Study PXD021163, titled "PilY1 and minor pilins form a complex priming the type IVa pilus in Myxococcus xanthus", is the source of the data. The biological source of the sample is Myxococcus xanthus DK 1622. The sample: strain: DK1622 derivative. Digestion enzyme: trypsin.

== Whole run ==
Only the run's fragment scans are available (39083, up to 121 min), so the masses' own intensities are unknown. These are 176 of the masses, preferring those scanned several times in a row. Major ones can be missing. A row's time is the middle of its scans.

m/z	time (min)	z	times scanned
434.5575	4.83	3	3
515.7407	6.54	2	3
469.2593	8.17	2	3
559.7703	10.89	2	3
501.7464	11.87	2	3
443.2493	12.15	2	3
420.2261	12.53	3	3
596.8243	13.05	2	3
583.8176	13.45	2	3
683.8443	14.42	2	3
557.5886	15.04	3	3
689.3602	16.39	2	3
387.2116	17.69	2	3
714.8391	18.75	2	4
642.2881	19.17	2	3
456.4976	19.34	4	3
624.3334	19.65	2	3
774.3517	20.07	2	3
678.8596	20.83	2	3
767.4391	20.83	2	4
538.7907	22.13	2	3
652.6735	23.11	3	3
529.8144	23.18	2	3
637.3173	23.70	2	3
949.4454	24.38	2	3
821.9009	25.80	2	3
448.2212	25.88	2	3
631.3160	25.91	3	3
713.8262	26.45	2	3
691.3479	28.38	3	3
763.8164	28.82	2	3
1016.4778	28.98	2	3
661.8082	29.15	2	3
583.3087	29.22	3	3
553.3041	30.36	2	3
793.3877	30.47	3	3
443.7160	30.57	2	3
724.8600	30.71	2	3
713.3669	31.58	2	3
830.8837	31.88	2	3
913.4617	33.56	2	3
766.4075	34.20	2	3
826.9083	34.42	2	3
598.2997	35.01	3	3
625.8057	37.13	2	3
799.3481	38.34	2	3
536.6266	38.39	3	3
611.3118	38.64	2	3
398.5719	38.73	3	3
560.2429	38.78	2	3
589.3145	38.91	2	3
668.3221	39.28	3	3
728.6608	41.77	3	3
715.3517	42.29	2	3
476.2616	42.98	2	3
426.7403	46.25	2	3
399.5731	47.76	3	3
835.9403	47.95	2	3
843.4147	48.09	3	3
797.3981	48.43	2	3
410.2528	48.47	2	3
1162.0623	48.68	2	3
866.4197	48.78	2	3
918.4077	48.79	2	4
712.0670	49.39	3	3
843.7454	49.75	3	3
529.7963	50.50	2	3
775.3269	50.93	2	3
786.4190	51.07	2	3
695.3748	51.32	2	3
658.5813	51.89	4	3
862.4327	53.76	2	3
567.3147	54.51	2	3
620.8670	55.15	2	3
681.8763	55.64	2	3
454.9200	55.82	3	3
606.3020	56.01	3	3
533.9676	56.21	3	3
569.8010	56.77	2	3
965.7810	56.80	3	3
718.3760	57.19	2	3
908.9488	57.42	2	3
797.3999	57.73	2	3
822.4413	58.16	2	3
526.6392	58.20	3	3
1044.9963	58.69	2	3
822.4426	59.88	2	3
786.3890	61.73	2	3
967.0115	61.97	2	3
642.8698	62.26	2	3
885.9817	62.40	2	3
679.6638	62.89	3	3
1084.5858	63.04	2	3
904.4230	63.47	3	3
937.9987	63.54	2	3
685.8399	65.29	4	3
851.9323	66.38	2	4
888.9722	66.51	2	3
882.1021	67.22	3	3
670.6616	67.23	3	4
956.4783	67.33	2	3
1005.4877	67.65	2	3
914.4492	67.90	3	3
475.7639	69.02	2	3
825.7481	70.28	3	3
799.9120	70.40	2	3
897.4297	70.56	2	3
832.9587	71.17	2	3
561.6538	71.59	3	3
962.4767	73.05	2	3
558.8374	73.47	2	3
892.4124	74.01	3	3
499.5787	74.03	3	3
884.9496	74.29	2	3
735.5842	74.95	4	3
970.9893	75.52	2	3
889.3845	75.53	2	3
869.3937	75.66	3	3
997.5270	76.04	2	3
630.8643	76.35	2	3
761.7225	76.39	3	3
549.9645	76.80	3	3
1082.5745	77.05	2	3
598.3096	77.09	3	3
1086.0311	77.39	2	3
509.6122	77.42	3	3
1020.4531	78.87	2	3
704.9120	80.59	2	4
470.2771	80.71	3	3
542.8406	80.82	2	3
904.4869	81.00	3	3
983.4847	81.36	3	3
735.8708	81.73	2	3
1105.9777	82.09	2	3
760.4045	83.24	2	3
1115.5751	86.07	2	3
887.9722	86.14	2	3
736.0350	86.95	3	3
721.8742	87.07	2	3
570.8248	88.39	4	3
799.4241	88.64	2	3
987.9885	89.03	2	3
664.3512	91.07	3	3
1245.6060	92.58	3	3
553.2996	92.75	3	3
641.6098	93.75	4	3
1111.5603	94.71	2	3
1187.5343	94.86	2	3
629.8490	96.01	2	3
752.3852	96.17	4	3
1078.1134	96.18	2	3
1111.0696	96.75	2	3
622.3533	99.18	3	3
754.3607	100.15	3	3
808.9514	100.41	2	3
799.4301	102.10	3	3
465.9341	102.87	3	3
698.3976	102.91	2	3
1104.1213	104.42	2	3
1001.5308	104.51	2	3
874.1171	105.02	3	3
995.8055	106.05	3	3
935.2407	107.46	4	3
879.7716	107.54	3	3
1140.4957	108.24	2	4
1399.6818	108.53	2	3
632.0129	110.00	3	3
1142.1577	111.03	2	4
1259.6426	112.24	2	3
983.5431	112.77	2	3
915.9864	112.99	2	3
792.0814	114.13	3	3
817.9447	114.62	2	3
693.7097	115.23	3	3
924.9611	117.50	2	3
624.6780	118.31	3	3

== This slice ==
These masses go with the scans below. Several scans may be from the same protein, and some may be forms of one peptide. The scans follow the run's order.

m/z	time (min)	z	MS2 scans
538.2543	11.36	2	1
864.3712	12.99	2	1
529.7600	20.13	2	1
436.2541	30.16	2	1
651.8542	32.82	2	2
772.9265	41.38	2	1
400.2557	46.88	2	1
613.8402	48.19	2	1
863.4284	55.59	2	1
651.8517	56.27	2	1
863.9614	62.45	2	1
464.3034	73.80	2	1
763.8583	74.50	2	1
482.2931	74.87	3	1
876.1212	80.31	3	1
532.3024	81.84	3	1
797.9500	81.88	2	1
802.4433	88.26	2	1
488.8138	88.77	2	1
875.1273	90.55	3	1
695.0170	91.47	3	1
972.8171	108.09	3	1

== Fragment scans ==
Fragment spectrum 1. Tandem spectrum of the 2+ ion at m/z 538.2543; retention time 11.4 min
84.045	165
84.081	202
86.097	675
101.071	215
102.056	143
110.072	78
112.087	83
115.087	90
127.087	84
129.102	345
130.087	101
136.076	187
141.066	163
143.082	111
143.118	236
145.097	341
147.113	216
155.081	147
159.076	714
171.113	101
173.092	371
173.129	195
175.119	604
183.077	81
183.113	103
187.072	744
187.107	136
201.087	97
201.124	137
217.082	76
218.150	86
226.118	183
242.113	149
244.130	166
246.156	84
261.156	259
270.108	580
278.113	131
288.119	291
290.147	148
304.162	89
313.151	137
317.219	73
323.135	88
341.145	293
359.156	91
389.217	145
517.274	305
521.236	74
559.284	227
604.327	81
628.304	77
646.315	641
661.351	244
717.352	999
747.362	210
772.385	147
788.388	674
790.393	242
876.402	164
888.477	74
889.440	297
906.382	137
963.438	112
Interpreted peaks:
y1+ +R	175.12
y2+ +D	290.15
y3+ +V	389.22
y4+ +Q	517.27
y5+ +E	646.32
y6+ +A	717.35
y7+ +A	788.39
y8+ +T	889.44
b2+ +DA	187.07
b3+ +T	288.12
b4+ +A	359.16
y5-H2O+	628.30
b3-H2O+	270.11
b4-H2O+	341.15
a2+	159.08
internal AA-CO	115.09
internal AA	143.08
internal AT-CO	145.10
internal AT-H2O	155.08
internal AT	173.09
internal AE-H2O	183.08
internal AE	201.09
internal ATA-H2O	226.12
internal ATA	244.13
Imm-E-H2O	84.05
Imm-Q	101.07
Imm-E	102.06
Imm-R-NH3	112.09
Suggested sequence: DATAAEQVDR
ID confidence: 99%
Probable co-eluting peptide: LSETSPEASR [z=2] - b2+ 201.12, y5+ 559.28, y7+ 747.36, y8+ 876.40, y9+ 963.44

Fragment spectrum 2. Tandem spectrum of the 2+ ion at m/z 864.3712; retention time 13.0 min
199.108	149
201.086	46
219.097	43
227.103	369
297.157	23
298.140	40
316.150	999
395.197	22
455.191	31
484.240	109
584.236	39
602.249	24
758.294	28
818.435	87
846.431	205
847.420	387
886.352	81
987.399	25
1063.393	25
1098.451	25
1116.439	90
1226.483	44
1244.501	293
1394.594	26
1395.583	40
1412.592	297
Interpreted peaks:
y2+ +EA	219.10
y3+ +P	316.15
y5+ +PA	484.24
b7+	758.29
b8+ +Q	886.35
b9+ +T	987.40
b10+ +E	1116.44
b11+ +Q	1244.50
b13+ +PA	1412.59
y2-H2O+	201.09
y3-H2O+	298.14
b11-H2O+	1226.48
internal PE-CO	199.11
internal PE	227.10
internal QPA	297.16
Suggested sequence: HSTSSEEQTEQPAPEA
ID confidence: 90%

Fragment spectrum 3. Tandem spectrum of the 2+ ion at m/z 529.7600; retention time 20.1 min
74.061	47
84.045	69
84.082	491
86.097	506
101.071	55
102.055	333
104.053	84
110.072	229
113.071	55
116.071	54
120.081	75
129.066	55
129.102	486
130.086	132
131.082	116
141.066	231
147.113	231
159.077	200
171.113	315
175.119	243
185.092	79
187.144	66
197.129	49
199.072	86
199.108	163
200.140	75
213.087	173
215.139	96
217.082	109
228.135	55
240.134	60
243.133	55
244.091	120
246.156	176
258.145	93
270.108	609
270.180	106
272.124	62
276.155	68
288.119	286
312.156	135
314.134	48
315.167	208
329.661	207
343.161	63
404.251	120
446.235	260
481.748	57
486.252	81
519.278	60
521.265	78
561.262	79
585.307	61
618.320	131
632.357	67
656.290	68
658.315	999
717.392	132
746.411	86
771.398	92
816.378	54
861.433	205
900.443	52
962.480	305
Interpreted peaks:
y1+ +R	175.12
y2+ +A	246.16
y4+ +AE	446.24
y5+ +D	561.26
y6+ +P	658.32
y6++	329.66
y7+ +L	771.40
y8+ +E	900.44
b2+ +AS	159.08
b3+ +E	288.12
b2-H2O+	141.07
b3-H2O+	270.11
a2+	131.08
internal AEA	272.12
Imm-E-H2O	84.05
Imm-L/I	86.10
Imm-E	102.06
Suggested sequence: ASELPDAEAR
ID confidence: 99%

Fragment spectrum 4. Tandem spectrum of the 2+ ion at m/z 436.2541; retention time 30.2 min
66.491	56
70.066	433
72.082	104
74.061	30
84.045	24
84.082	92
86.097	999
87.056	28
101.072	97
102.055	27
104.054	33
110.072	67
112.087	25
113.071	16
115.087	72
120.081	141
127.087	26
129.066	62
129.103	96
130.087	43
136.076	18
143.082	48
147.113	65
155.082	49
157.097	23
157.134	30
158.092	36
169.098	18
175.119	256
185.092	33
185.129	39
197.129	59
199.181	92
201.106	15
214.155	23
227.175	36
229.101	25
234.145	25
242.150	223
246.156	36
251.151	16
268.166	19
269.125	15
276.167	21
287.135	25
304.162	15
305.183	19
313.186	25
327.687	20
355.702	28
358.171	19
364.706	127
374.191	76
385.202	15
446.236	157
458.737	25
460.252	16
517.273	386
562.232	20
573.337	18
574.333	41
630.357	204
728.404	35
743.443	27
Interpreted peaks:
y1+ +R	175.12
y2+ +E	304.16
y4+ +AA	446.24
y5+ +A	517.27
y6+ +L	630.36
y7+ +L	743.44
b2+ +GA	129.07
b3+ +L	242.15
y1-NH3+	158.09
y2-NH3+	287.14
y3-NH3+	358.17
a2+	101.07
a3+	214.16
internal AA-CO	115.09
internal AA	143.08
internal AL-CO	157.13
internal AL	185.13
internal LL-CO	199.18
internal LL	227.18
Imm-E-H2O	84.05
Imm-L/I	86.10
Imm-E	102.06
Imm-R-NH3	112.09
Suggested sequence: GALLAAAER
ID confidence: 99%

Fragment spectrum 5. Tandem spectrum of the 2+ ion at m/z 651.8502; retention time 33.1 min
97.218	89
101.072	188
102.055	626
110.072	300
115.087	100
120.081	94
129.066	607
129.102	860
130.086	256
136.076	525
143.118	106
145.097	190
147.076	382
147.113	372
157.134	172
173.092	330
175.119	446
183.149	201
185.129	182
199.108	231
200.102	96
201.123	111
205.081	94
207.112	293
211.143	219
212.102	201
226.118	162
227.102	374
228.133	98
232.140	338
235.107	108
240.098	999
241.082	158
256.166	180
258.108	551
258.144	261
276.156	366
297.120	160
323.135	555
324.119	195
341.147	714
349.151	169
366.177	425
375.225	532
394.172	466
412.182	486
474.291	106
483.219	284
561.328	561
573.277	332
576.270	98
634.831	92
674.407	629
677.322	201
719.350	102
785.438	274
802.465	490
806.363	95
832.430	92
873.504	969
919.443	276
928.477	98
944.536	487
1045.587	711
Interpreted peaks:
y1+ +K	147.11
y2+ +E	276.16
y3+ +V	375.23
y4+ +V	474.29
y5+ +S	561.33
y6+ +L	674.41
y7+ +Q	802.47
y8+ +A	873.50
y9+ +A	944.54
y10+ +T	1045.59
b2+ +EQ	258.11
b9+	928.48
y1-H2O+	129.10
y1-NH3+	130.09
y2-H2O+	258.14
y7-NH3+	785.44
b2-H2O+	240.10
b2-NH3+	241.08
b3-H2O+	341.15
b4-H2O+	412.18
b5-H2O+	483.22
a1+	102.06
internal TA-CO	145.10
internal TA	173.09
internal AQ	200.10
internal LS	201.12
Imm-Q	101.07
Suggested sequence: EQTAAQLSVVEK
ID confidence: 99%

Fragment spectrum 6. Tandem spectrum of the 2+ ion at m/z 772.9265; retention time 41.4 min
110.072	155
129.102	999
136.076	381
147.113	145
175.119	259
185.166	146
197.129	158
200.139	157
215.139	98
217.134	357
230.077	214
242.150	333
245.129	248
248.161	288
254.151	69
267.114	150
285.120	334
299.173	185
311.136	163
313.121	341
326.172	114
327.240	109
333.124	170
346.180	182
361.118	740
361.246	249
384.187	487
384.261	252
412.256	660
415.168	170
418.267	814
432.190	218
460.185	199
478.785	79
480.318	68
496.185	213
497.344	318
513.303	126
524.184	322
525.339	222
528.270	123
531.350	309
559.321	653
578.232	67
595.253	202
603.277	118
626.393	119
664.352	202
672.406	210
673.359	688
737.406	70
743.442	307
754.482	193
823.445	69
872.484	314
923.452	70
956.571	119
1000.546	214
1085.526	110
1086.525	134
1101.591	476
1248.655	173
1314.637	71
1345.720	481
Interpreted peaks:
y1+ +R	175.12
y5+	559.32
y6+ +L	672.41
y7+ +A	743.44
y8+ +E	872.48
y9+ +Q	1000.55
y10+ +T	1101.59
y11+ +F	1248.66
y12+ +P	1345.72
y13++ +K	737.41
b2+ +AK	200.14
b6+	673.36
y12-H2O++	664.35
internal PFTQE	603.28
Suggested sequence: AKPFTQEALPTSVR
ID confidence: 99%

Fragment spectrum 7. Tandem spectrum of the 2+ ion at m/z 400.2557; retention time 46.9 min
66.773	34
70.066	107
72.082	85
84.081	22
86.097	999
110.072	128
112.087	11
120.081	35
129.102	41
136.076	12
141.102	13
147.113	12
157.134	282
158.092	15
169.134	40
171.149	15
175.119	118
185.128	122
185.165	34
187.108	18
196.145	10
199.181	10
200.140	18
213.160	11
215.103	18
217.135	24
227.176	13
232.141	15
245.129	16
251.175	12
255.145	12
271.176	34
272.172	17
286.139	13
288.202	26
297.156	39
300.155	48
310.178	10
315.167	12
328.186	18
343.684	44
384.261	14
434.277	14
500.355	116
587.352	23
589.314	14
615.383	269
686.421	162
Interpreted peaks:
y1+ +R	175.12
y2+ +L	288.20
y4+ +VL	500.36
y5+ +D	615.38
y6+ +A	686.42
b2+ +LA	185.13
b3+ +D	300.16
y1-NH3+	158.09
y2-NH3+	271.18
y3-NH3+	384.26
a2+	157.13
internal VL-CO	185.17
internal DV-CO	187.11
internal LL-CO	199.18
internal VL	213.16
internal DV	215.10
internal LL	227.18
internal ADV	286.14
internal DVL	328.19
Imm-V	72.08
Imm-L/I	86.10
Imm-R-NH3	112.09
Suggested sequence: LADVLLR
ID confidence: 99%

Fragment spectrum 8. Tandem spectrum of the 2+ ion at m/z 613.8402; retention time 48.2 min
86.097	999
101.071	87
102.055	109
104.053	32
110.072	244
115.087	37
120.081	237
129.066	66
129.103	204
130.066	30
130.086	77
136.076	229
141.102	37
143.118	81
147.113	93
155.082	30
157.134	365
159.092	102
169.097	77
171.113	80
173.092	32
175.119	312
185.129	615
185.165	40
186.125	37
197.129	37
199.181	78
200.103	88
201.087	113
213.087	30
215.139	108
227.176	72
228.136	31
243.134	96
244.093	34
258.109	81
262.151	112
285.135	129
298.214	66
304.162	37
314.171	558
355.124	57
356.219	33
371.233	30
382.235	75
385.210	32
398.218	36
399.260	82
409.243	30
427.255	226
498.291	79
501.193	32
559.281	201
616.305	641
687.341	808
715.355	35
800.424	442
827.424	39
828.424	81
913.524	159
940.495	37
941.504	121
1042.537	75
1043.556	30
Interpreted peaks:
y1+ +R	175.12
y2+ +S	262.15
y5+ +PAE	559.28
y6+ +G	616.31
y7+ +A	687.34
y8+ +L	800.42
b2+ +LA	185.13
b3+ +E	314.17
b4+ +L	427.26
b4-H2O+	409.24
a2+	157.13
a4+	399.26
internal AG-CO	101.07
internal AG	129.07
internal PA-CO	141.10
internal GP	155.08
internal PA	169.10
internal AE-CO	173.09
internal LL-CO	199.18
internal AE	201.09
internal EL-CO	215.14
internal LL	227.18
internal EL	243.13
internal LLA	298.21
internal ELL	356.22
Imm-L/I	86.10
Imm-E	102.06
Suggested sequence: LAELLAGPAESR
ID confidence: 90%

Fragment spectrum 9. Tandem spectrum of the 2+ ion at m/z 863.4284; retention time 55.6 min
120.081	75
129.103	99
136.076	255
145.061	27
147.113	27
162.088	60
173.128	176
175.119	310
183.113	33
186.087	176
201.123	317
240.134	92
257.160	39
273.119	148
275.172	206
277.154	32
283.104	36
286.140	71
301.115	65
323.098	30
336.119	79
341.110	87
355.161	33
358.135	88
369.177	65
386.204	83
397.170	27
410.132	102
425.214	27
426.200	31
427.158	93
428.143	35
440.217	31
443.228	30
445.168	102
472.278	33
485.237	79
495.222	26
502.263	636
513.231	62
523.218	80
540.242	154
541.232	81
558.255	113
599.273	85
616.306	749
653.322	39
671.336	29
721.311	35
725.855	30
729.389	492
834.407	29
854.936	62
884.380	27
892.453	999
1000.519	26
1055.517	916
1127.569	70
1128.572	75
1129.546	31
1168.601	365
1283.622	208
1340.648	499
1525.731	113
Interpreted peaks:
y1+ +R	175.12
y4+ +PTE	502.26
y5+ +N	616.31
y6+ +I	729.39
y7+ +Y	892.45
y8+ +Y	1055.52
y9+ +L	1168.60
y10+ +D	1283.62
y11+ +G	1340.65
y13+ +GQ	1525.73
b2+ +LS	201.12
b4+ +GQ	386.20
b5+ +G	443.23
b6+ +D	558.26
b7+ +L	671.34
b8+ +Y	834.41
y4-NH3+	485.24
y5-NH3+	599.27
y12-H2O++	725.86
b2-H2O+	183.11
b3-H2O+	240.13
b4-NH3+	369.18
b5-H2O+	425.21
b5-NH3+	426.20
b6-H2O+	540.24
b7-H2O+	653.32
a2+	173.13
internal SG	145.06
internal GQ	186.09
internal SGQ	273.12
internal LY	277.15
internal GDL	286.14
internal QGD	301.12
internal GQGD	358.14
internal LYY	440.22
Imm-Y	136.08
Suggested sequence: LSGQGDLYYINPTER
ID confidence: 99%

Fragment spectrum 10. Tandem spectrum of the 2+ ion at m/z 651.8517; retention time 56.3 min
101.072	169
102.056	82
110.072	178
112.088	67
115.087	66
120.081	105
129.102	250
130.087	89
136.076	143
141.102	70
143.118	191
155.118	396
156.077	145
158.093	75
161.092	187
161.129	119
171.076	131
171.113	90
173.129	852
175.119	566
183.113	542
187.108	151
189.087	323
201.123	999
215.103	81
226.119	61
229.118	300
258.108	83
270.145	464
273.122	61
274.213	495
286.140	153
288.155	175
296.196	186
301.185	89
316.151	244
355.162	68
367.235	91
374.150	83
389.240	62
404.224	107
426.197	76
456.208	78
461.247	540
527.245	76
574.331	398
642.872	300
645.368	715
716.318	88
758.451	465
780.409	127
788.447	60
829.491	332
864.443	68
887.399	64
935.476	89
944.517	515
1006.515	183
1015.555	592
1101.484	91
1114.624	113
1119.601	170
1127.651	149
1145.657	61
Interpreted peaks:
y1+ +R	175.12
y4+ +GAT	404.22
y5+ +G	461.25
y6+ +L	574.33
y7+ +A	645.37
y8+ +L	758.45
y9+ +A	829.49
y10+ +D	944.52
y11+ +A	1015.56
y12+ +V	1114.62
b2+ +TS	189.09
b3+ +V	288.16
y1-NH3+	158.09
b2-H2O+	171.08
b3-H2O+	270.15
b5-H2O+	456.21
b6-H2O+	527.25
a2+	161.09
internal VA-CO	143.12
internal VA	171.11
internal SV	187.11
internal ADA	258.11
internal VAD	286.14
Imm-R-NH3	112.09
Suggested sequence: TSVADALALGGATR
ID confidence: 99%

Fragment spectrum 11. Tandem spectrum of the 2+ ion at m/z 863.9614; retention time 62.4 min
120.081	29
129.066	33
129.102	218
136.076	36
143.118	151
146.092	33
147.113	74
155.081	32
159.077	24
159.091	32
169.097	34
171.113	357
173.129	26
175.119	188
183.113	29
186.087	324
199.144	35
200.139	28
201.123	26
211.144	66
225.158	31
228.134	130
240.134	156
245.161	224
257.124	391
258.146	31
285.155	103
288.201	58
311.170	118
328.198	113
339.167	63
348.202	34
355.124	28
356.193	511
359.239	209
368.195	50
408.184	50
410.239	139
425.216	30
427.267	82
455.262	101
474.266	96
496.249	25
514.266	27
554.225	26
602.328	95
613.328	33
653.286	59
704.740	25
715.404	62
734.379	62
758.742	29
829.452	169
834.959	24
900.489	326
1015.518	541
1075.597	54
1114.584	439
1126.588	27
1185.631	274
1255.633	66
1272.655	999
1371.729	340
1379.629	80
Interpreted peaks:
y1+ +R	175.12
y2+ +L	288.20
y3+ +A	359.24
y4+ +D	474.27
y5+ +Q	602.33
y6+ +L	715.40
y7+ +N	829.45
y8+ +A	900.49
y9+ +D	1015.52
y10+ +V	1114.58
y11+ +A	1185.63
y12+ +S	1272.66
y13+ +V	1371.73
b2+ +VA	171.11
b3+ +G	228.13
b4+ +Q	356.19
b5+ +V	455.26
b7+ +SA	613.33
y12-NH3+	1255.63
b4-NH3+	339.17
a2+	143.12
a3+	200.14
a4+	328.20
a5+	427.27
internal AG	129.07
internal SA	159.08
internal GQ	186.09
internal VSA-H2O	240.13
internal AGQ	257.12
internal VSA	258.15
internal GQV	285.16
Suggested sequence: VAGQVSAVDANLQDALR
ID confidence: 99%

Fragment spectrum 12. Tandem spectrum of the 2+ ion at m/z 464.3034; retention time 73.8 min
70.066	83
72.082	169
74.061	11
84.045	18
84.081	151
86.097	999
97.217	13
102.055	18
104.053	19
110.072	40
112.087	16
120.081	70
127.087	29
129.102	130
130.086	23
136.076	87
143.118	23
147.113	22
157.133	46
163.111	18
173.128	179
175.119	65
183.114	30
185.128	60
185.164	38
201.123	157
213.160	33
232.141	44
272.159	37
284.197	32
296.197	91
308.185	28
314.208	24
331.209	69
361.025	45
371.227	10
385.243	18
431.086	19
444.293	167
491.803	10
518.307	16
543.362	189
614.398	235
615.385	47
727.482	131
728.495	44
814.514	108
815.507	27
Interpreted peaks:
y1+ +R	175.12
y2+ +G	232.14
y3+ +V	331.21
y4+ +L	444.29
y5+ +V	543.36
y6+ +A	614.40
y7+ +L	727.48
y8+ +S	814.51
b2+ +LS	201.12
b3+ +L	314.21
b4+ +A	385.24
b2-H2O+	183.11
b3-H2O+	296.20
a2+	173.13
internal LA-CO	157.13
internal LA	185.13
internal VL-CO	185.16
internal VL	213.16
internal SLA	272.16
internal LAV	284.20
internal SLAV	371.23
Imm-V	72.08
Imm-L/I	86.10
Imm-R-NH3	112.09
Suggested sequence: LSLAVLVGR
ID confidence: 99%

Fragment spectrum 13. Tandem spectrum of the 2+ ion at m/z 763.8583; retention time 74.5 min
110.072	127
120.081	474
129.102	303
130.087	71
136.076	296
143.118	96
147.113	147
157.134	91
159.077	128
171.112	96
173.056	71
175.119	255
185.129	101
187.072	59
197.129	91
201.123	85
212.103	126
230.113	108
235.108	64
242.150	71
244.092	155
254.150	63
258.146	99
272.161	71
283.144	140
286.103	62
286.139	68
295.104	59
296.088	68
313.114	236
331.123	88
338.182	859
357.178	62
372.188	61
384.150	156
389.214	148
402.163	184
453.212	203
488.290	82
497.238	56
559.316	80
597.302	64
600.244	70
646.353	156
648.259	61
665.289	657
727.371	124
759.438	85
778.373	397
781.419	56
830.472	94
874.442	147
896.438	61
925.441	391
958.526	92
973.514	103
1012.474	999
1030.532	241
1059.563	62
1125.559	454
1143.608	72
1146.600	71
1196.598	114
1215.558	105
Interpreted peaks:
y1+ +R	175.12
y2+ +Y	338.18
y3+ +D	453.21
y5+ +PD	665.29
y6+ +L	778.37
y7+ +F	925.44
y8+ +S	1012.47
y9+ +L	1125.56
y10+ +A	1196.60
b2+ +GD	173.06
b3+ +A	244.09
b4+ +S	331.12
b5+ +A	402.16
y5-NH3+	648.26
b4-H2O+	313.11
b5-H2O+	384.15
b6-H2O+	497.24
internal AL-CO	157.13
internal AS	159.08
internal AL	185.13
internal DA	187.07
internal LS	201.12
internal ASA-H2O	212.10
internal ASA	230.11
internal SF	235.11
internal SAL-H2O	254.15
internal SAL	272.16
Imm-F	120.08
Imm-Y	136.08
Suggested sequence: GDASALSFLPDDYR
ID confidence: 99%

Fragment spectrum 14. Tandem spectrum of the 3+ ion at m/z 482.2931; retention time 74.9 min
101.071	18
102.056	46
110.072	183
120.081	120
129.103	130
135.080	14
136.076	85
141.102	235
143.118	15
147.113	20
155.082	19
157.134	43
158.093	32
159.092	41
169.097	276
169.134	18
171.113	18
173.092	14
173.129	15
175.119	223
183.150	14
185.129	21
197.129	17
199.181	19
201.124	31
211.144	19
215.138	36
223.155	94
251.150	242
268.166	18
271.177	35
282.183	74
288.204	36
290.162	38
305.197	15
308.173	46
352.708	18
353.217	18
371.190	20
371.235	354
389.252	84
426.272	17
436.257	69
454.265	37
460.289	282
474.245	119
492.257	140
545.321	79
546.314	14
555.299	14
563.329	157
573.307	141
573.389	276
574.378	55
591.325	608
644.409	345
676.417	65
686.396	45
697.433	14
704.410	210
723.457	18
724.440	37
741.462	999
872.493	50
Interpreted peaks:
y1+ +R	175.12
y2+ +L	288.20
y3+ +T	389.25
y4+ +A	460.29
y6+ +AL	644.41
y7+ +P	741.46
y7++	371.24
b2+ +HL	251.15
b3+ +G	308.17
b5+ +PS	492.26
b6+ +V	591.33
b7+ +L	704.41
b7++	352.71
b9+ +PA	872.49
y1-NH3+	158.09
y2-NH3+	271.18
y7-H2O+	723.46
y7-NH3+	724.44
b3-H2O+	290.16
b5-H2O+	474.25
b7-H2O+	686.40
a2+	223.16
a6+	563.33
a7+	676.42
internal PA-CO	141.10
internal LG-CO	143.12
internal GP	155.08
internal AL-CO	157.13
internal PA	169.10
internal LG	171.11
internal AT	173.09
internal LP-CO	183.15
internal AL	185.13
internal TL-H2O	197.13
internal LP	211.14
internal TL	215.14
internal LGP	268.17
internal LPA	282.18
internal PALA	353.22
internal PALAT	454.27
Imm-H	110.07
Suggested sequence: HLGPSVLPALATLR
ID confidence: 99%

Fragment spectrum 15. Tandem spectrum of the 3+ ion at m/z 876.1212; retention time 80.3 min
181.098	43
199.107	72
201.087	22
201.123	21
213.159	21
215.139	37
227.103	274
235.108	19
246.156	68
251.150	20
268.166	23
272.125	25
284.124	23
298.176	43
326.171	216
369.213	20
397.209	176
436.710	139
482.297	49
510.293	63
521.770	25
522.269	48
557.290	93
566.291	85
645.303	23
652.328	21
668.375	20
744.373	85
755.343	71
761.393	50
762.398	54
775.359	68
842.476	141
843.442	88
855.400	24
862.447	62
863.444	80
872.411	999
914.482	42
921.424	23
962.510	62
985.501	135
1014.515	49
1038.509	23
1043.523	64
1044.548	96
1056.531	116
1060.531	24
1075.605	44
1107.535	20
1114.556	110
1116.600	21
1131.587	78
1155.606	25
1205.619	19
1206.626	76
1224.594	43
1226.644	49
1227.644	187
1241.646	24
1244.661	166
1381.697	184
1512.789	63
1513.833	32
Interpreted peaks:
y2+ +AR	246.16
y7+	775.36
y8+ +P	872.41
y8++	436.71
y9+ +L	985.50
y10+ +A	1056.53
y11+ +V	1155.61
y13+ +PE	1381.70
b7+	761.39
b10+ +VAE	1060.53
b11+ +A	1131.59
b11++	566.29
b12+ +L	1244.66
y10-H2O+	1038.51
b6-NH3+	645.30
b7-NH3+	744.37
b8-NH3+	843.44
b9-NH3+	914.48
b10-NH3+	1043.52
b10-H2O++	521.77
b11-NH3+	1114.56
b11-H2O++	557.29
b12-H2O+	1226.64
b12-NH3+	1227.64
internal PE-CO	199.11
internal AE	201.09
internal LV	213.16
internal PE	227.10
internal HL	251.15
internal AEA	272.13
internal PDA	284.12
internal PEV	326.17
internal PEVA	397.21
internal PEVAL	510.29
b10-H2O++ isotope	522.27
b7+ isotope	762.40
Suggested sequence: QPDAHLVVAEALPEVALPPSSEEAR selected as M+1
ID confidence: 90%

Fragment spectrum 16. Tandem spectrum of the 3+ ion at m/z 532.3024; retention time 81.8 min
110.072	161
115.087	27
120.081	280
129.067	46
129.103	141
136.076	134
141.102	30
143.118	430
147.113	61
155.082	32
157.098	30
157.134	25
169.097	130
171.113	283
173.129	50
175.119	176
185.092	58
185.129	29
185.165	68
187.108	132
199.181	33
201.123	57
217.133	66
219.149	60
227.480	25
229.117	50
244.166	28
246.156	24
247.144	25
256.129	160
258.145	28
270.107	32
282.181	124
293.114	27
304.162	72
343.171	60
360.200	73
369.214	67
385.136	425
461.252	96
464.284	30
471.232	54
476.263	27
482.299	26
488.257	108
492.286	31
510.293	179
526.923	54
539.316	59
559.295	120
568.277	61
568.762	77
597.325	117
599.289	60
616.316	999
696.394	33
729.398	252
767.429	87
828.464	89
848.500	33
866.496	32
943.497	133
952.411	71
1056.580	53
Interpreted peaks:
y1+ +R	175.12
y2+ +A	246.16
y3+ +N	360.20
y4+ +Q	488.26
y5+ +A	559.30
y6+ +G	616.32
y7+ +L	729.40
y8+ +V	828.46
y9+ +D	943.50
y10+ +L	1056.58
b2+ +AV	171.11
b3+ +S	258.15
b6+ +PAL	539.32
b8+ +LD	767.43
b9+ +V	866.50
y3-NH3+	343.17
y4-NH3+	471.23
y6-NH3+	599.29
a2+	143.12
internal GA	129.07
internal PA-CO	141.10
internal SP-CO	157.10
internal AL-CO	157.13
internal PA	169.10
internal SP	185.09
internal AL	185.13
internal VS	187.11
internal LD-CO	201.12
internal LD	229.12
internal SPA	256.13
internal PAL	282.18
internal SPAL	369.21
internal PALLD	510.29
Suggested sequence: AVSPALLDVLGAQNAR
ID confidence: 99%

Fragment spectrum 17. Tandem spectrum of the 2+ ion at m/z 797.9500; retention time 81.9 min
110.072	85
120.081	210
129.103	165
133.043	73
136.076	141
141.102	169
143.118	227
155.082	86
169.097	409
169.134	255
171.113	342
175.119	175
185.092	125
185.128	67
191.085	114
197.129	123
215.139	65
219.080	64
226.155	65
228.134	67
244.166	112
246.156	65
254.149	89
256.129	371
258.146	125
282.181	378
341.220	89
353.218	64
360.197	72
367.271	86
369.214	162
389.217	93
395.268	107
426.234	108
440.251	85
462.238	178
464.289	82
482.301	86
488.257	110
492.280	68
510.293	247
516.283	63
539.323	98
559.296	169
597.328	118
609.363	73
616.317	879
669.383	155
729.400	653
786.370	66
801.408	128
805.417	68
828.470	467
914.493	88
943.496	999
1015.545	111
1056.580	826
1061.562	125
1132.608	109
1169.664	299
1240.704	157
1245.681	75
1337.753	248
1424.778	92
Same neutral mass as scan 16, in a different charge state and at about the same time. Recurring here: scan 16's y3+, y4+, y5+, y6+, y7+, y8+, y9+ and y10+.
Interpreted peaks:
y1+ +R	175.12
y2+ +A	246.16
y3+ +N	360.20
y4+ +Q	488.26
y5+ +A	559.30
y6+ +G	616.32
y7+ +L	729.40
y8+ +V	828.47
y9+ +D	943.50
y10+ +L	1056.58
y11+ +L	1169.66
y12+ +A	1240.70
y13+ +P	1337.75
y13++	669.38
y14+ +S	1424.78
b2+ +AV	171.11
b3+ +S	258.15
b5+ +PA	426.23
b6+ +L	539.32
a2+	143.12
internal PA-CO	141.10
internal PA	169.10
internal SP	185.09
internal AL	185.13
internal SPA	256.13
internal PAL	282.18
internal VLGA	341.22
internal SPAL	369.21
internal PALL	395.27
internal PALLD	510.29
internal PALLDV	609.36
Suggested sequence: AVSPALLDVLGAQNAR
ID confidence: 99%

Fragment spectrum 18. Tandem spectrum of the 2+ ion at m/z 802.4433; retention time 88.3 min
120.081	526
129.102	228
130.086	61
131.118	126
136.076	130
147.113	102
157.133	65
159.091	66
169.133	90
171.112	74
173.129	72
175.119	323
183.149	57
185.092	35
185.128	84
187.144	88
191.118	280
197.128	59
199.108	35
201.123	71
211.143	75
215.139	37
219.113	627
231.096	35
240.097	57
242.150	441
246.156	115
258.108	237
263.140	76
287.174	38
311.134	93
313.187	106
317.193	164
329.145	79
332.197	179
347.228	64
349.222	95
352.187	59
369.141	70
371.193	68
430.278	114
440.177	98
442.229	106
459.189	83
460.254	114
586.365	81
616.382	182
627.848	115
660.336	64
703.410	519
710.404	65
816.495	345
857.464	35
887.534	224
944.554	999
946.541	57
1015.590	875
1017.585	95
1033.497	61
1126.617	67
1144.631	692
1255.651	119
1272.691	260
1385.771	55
Interpreted peaks:
y1+ +R	175.12
y2+ +A	246.16
y3+ +A	317.19
y4+ +L	430.28
y6+ +SV	616.38
y7+ +S	703.41
y8+ +L	816.50
y9+ +A	887.53
y10+ +G	944.55
y11+ +A	1015.59
y12+ +E	1144.63
y13+ +Q	1272.69
y14+ +L	1385.77
b2+ +FA	219.11
b3+ +L	332.20
b4+ +Q	460.25
b6+ +EA	660.34
y12-H2O+	1126.62
y13-H2O++	627.85
a2+	191.12
internal AL-CO	157.13
internal LS-CO	173.13
internal AL	185.13
internal LS	201.12
internal QE-H2O	240.10
internal LQ	242.15
internal QE	258.11
internal QEA-H2O	311.13
internal ALQ	313.19
internal QEA	329.15
internal LQE	371.19
internal ALQE	442.23
Imm-F	120.08
Suggested sequence: FALQEAGALSSVLAAR
ID confidence: 99%

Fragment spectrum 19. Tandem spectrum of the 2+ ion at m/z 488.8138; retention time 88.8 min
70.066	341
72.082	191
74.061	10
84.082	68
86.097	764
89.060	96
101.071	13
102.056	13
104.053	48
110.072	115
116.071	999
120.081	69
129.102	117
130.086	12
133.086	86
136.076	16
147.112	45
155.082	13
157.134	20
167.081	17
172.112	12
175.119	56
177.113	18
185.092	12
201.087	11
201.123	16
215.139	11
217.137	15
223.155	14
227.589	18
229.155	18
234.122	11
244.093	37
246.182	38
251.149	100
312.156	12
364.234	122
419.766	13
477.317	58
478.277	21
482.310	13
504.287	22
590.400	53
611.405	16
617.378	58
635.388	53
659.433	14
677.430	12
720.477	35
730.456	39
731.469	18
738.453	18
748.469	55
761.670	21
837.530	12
Interpreted peaks:
y1+ +P	116.07
y2+ +L	229.16
b2+ +LH	251.15
b3+ +L	364.23
b4+ +L	477.32
b5+ +L	590.40
b6+ +S	677.43
b7+ +A	748.47
b7-H2O+	730.46
a2+	223.16
a7+	720.48
internal LS	201.12
Imm-P	70.07
Imm-L/I	86.10
Imm-H	110.07
Suggested sequence: LHLLLSALP
ID confidence: 99%

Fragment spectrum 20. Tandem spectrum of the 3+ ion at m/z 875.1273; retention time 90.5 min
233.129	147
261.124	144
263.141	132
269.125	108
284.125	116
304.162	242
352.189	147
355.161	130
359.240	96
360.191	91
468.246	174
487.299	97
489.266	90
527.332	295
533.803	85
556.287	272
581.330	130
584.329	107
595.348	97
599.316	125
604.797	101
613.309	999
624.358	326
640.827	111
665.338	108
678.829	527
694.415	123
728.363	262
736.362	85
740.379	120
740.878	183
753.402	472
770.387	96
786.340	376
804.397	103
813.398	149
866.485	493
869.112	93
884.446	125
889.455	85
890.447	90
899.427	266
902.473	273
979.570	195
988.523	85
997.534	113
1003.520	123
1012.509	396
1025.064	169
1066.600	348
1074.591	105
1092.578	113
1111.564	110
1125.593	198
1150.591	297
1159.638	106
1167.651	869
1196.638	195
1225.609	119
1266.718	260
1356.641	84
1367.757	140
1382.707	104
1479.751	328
Interpreted peaks: no assignments
Suggested sequence: unknown
Seems to contain ions of: LGTLDVFTPYDPAALR [z=2] - y3+ 359.24, y5+ 527.33, y8+ 902.47, y9+ 1003.52, y10+ 1150.59

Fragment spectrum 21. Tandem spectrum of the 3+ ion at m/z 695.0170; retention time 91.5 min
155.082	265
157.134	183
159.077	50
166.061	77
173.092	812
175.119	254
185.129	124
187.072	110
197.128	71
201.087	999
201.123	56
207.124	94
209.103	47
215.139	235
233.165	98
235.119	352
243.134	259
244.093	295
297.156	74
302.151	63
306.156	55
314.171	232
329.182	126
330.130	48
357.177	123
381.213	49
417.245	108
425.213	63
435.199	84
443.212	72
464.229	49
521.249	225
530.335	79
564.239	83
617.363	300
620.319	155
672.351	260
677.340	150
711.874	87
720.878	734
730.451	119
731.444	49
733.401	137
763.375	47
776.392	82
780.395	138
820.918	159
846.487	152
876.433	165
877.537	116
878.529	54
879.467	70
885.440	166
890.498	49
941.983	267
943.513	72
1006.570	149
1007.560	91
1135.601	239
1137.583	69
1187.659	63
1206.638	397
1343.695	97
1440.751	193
Interpreted peaks:
y1+ +R	175.12
y3+ +LE	417.25
y4+ +L	530.34
y5+ +S	617.36
y6+ +L	730.45
y9+ +EEF	1135.60
y10+ +A	1206.64
y11+ +H	1343.70
y11++	672.35
y12+ +P	1440.75
y12++	720.88
y14++ +AE	820.92
y15++ +E	885.44
y16++ +L	941.98
b2+ +AE	201.09
b3+ +L	314.17
b4+ +E	443.21
y12-H2O++	711.87
y13-H2O++	776.39
y15-H2O++	876.43
a2+	173.09
internal LS	201.12
internal PH-CO	207.12
internal HA	209.10
internal EL-CO	215.14
internal PH	235.12
internal EL	243.13
internal PHA	306.16
internal EAE	330.13
internal AEPH	435.20
internal PHAEE	564.24
Suggested sequence: AELEAEPHAEEFLSLLER
ID confidence: 99%
Probable co-eluting peptide: DAGIPAQQINQVLLVGGMTR [z=3] - b2+ 187.07, b3+ 244.09, b4+ 357.18, y4+ 464.23, y5+ 521.25, y6+ 620.32, y7+ 733.40, y8+ 846.49, y11+ 1187.66

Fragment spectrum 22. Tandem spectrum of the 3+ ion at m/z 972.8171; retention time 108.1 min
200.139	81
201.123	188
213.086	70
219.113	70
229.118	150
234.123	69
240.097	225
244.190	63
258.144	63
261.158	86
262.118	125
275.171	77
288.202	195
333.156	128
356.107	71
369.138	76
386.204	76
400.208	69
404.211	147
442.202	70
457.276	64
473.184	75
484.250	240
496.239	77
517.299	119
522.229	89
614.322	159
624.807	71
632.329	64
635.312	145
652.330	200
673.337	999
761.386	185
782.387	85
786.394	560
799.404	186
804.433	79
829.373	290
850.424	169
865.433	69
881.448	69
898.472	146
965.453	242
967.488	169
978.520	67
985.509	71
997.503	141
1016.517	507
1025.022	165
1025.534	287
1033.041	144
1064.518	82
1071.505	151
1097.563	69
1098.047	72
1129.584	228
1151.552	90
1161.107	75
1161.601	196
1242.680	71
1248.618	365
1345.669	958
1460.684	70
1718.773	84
Interpreted peaks:
y2+ +QK	275.17
y3+ +E	404.21
y4+ +I	517.30
y5+ +D	632.33
y7+ +FA	850.42
y8+ +D	965.45
y9+ +V	1064.52
y10+ +S	1151.55
y11+ +P	1248.62
y11++	624.81
y12+ +P	1345.67
y12++	673.34
y13+ +D	1460.68
y15+ +EE	1718.77
b4+	442.20
b6+ +PL	652.33
b7+ +F	799.40
b8+ +V	898.47
b9+ +S	985.51
y2-NH3+	258.14
y3-H2O+	386.20
y5-H2O+	614.32
b2-NH3+	240.10
b5-NH3+	522.23
b6-NH3+	635.31
b7-NH3+	782.39
b8-NH3+	881.45
b9-H2O+	967.49
internal SL	201.12
internal DP	213.09
internal FA	219.11
internal VE	229.12
internal LF	261.16
internal PLFV	457.28
internal VEED	473.18
internal PPSVD	496.24
Suggested sequence: QQANPLFVSLVEEDPPSVDFADIEQK selected as M+1
ID confidence: 99%

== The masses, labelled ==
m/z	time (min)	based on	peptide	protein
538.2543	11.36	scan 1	DATAAEQVDR	bshC
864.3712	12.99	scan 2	HSTSSEEQTEQPAPEA	Membrane protein (Q1DF62)
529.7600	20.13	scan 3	ASELPDAEAR	Metal transporter (Q1D6S9)
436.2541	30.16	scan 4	GALLAAAER	Metal transporter (Q1D6S9)
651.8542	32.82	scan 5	EQTAAQLSVVEK	Metal transporter (Q1D6S9)
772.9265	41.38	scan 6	AKPFTQEALPTSVR	Membrane protein (Q1DF62)
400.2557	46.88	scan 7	LADVLLR	Metal transporter (Q1D6S9)
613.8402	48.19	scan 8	LAELLAGPAESR	-
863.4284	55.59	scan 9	LSGQGDLYYINPTER	Membrane protein (Q1DF62)
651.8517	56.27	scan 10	TSVADALALGGATR	Metal transporter (Q1D6S9)
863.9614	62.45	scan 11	VAGQVSAVDANLQDALR	bshC
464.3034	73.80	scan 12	LSLAVLVGR	Metal transporter (Q1D6S9)
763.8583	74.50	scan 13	GDASALSFLPDDYR	bshC
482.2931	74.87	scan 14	HLGPSVLPALATLR	bshC
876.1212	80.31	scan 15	QPDAHLVVAEALPEVALPPSSEEAR selected as M+1	Metal transporter (Q1D6S9)
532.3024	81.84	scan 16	AVSPALLDVLGAQNAR	bshC
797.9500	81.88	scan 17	AVSPALLDVLGAQNAR	bshC
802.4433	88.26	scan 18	FALQEAGALSSVLAAR	bshC
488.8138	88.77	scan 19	LHLLLSALP	Metal transporter (Q1D6S9)
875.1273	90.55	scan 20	unassigned	-
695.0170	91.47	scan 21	AELEAEPHAEEFLSLLER	bshC
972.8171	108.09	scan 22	QQANPLFVSLVEEDPPSVDFADIEQK selected as M+1	Membrane protein (Q1DF62)

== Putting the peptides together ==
- Scans 1, 11, 13, 14, 16, 17, 18 and 21: 7 peptides of Putative cysteine ligase BshC (bshC, Q1CZ49). These scans cover residues 28-41, 57-72, 180-211, 256-271, 457-473 and 498-507 of its 557 residues.
- Scans 2, 6, 9 and 22: 4 peptides of Membrane protein (MXAN_0441, Q1DF62). These scans cover residues 312-337, 346-360, 742-755 and 974-989 of its 989 residues.
- Scans 3, 4, 5, 7, 10, 12, 15 and 19: 8 peptides of Metal transporter (MXAN_3447, Q1D6S9). These scans cover residues 153-166, 195-228, 233-242, 299-307, 331-342, 354-360 and 397-405 of its 405 residues.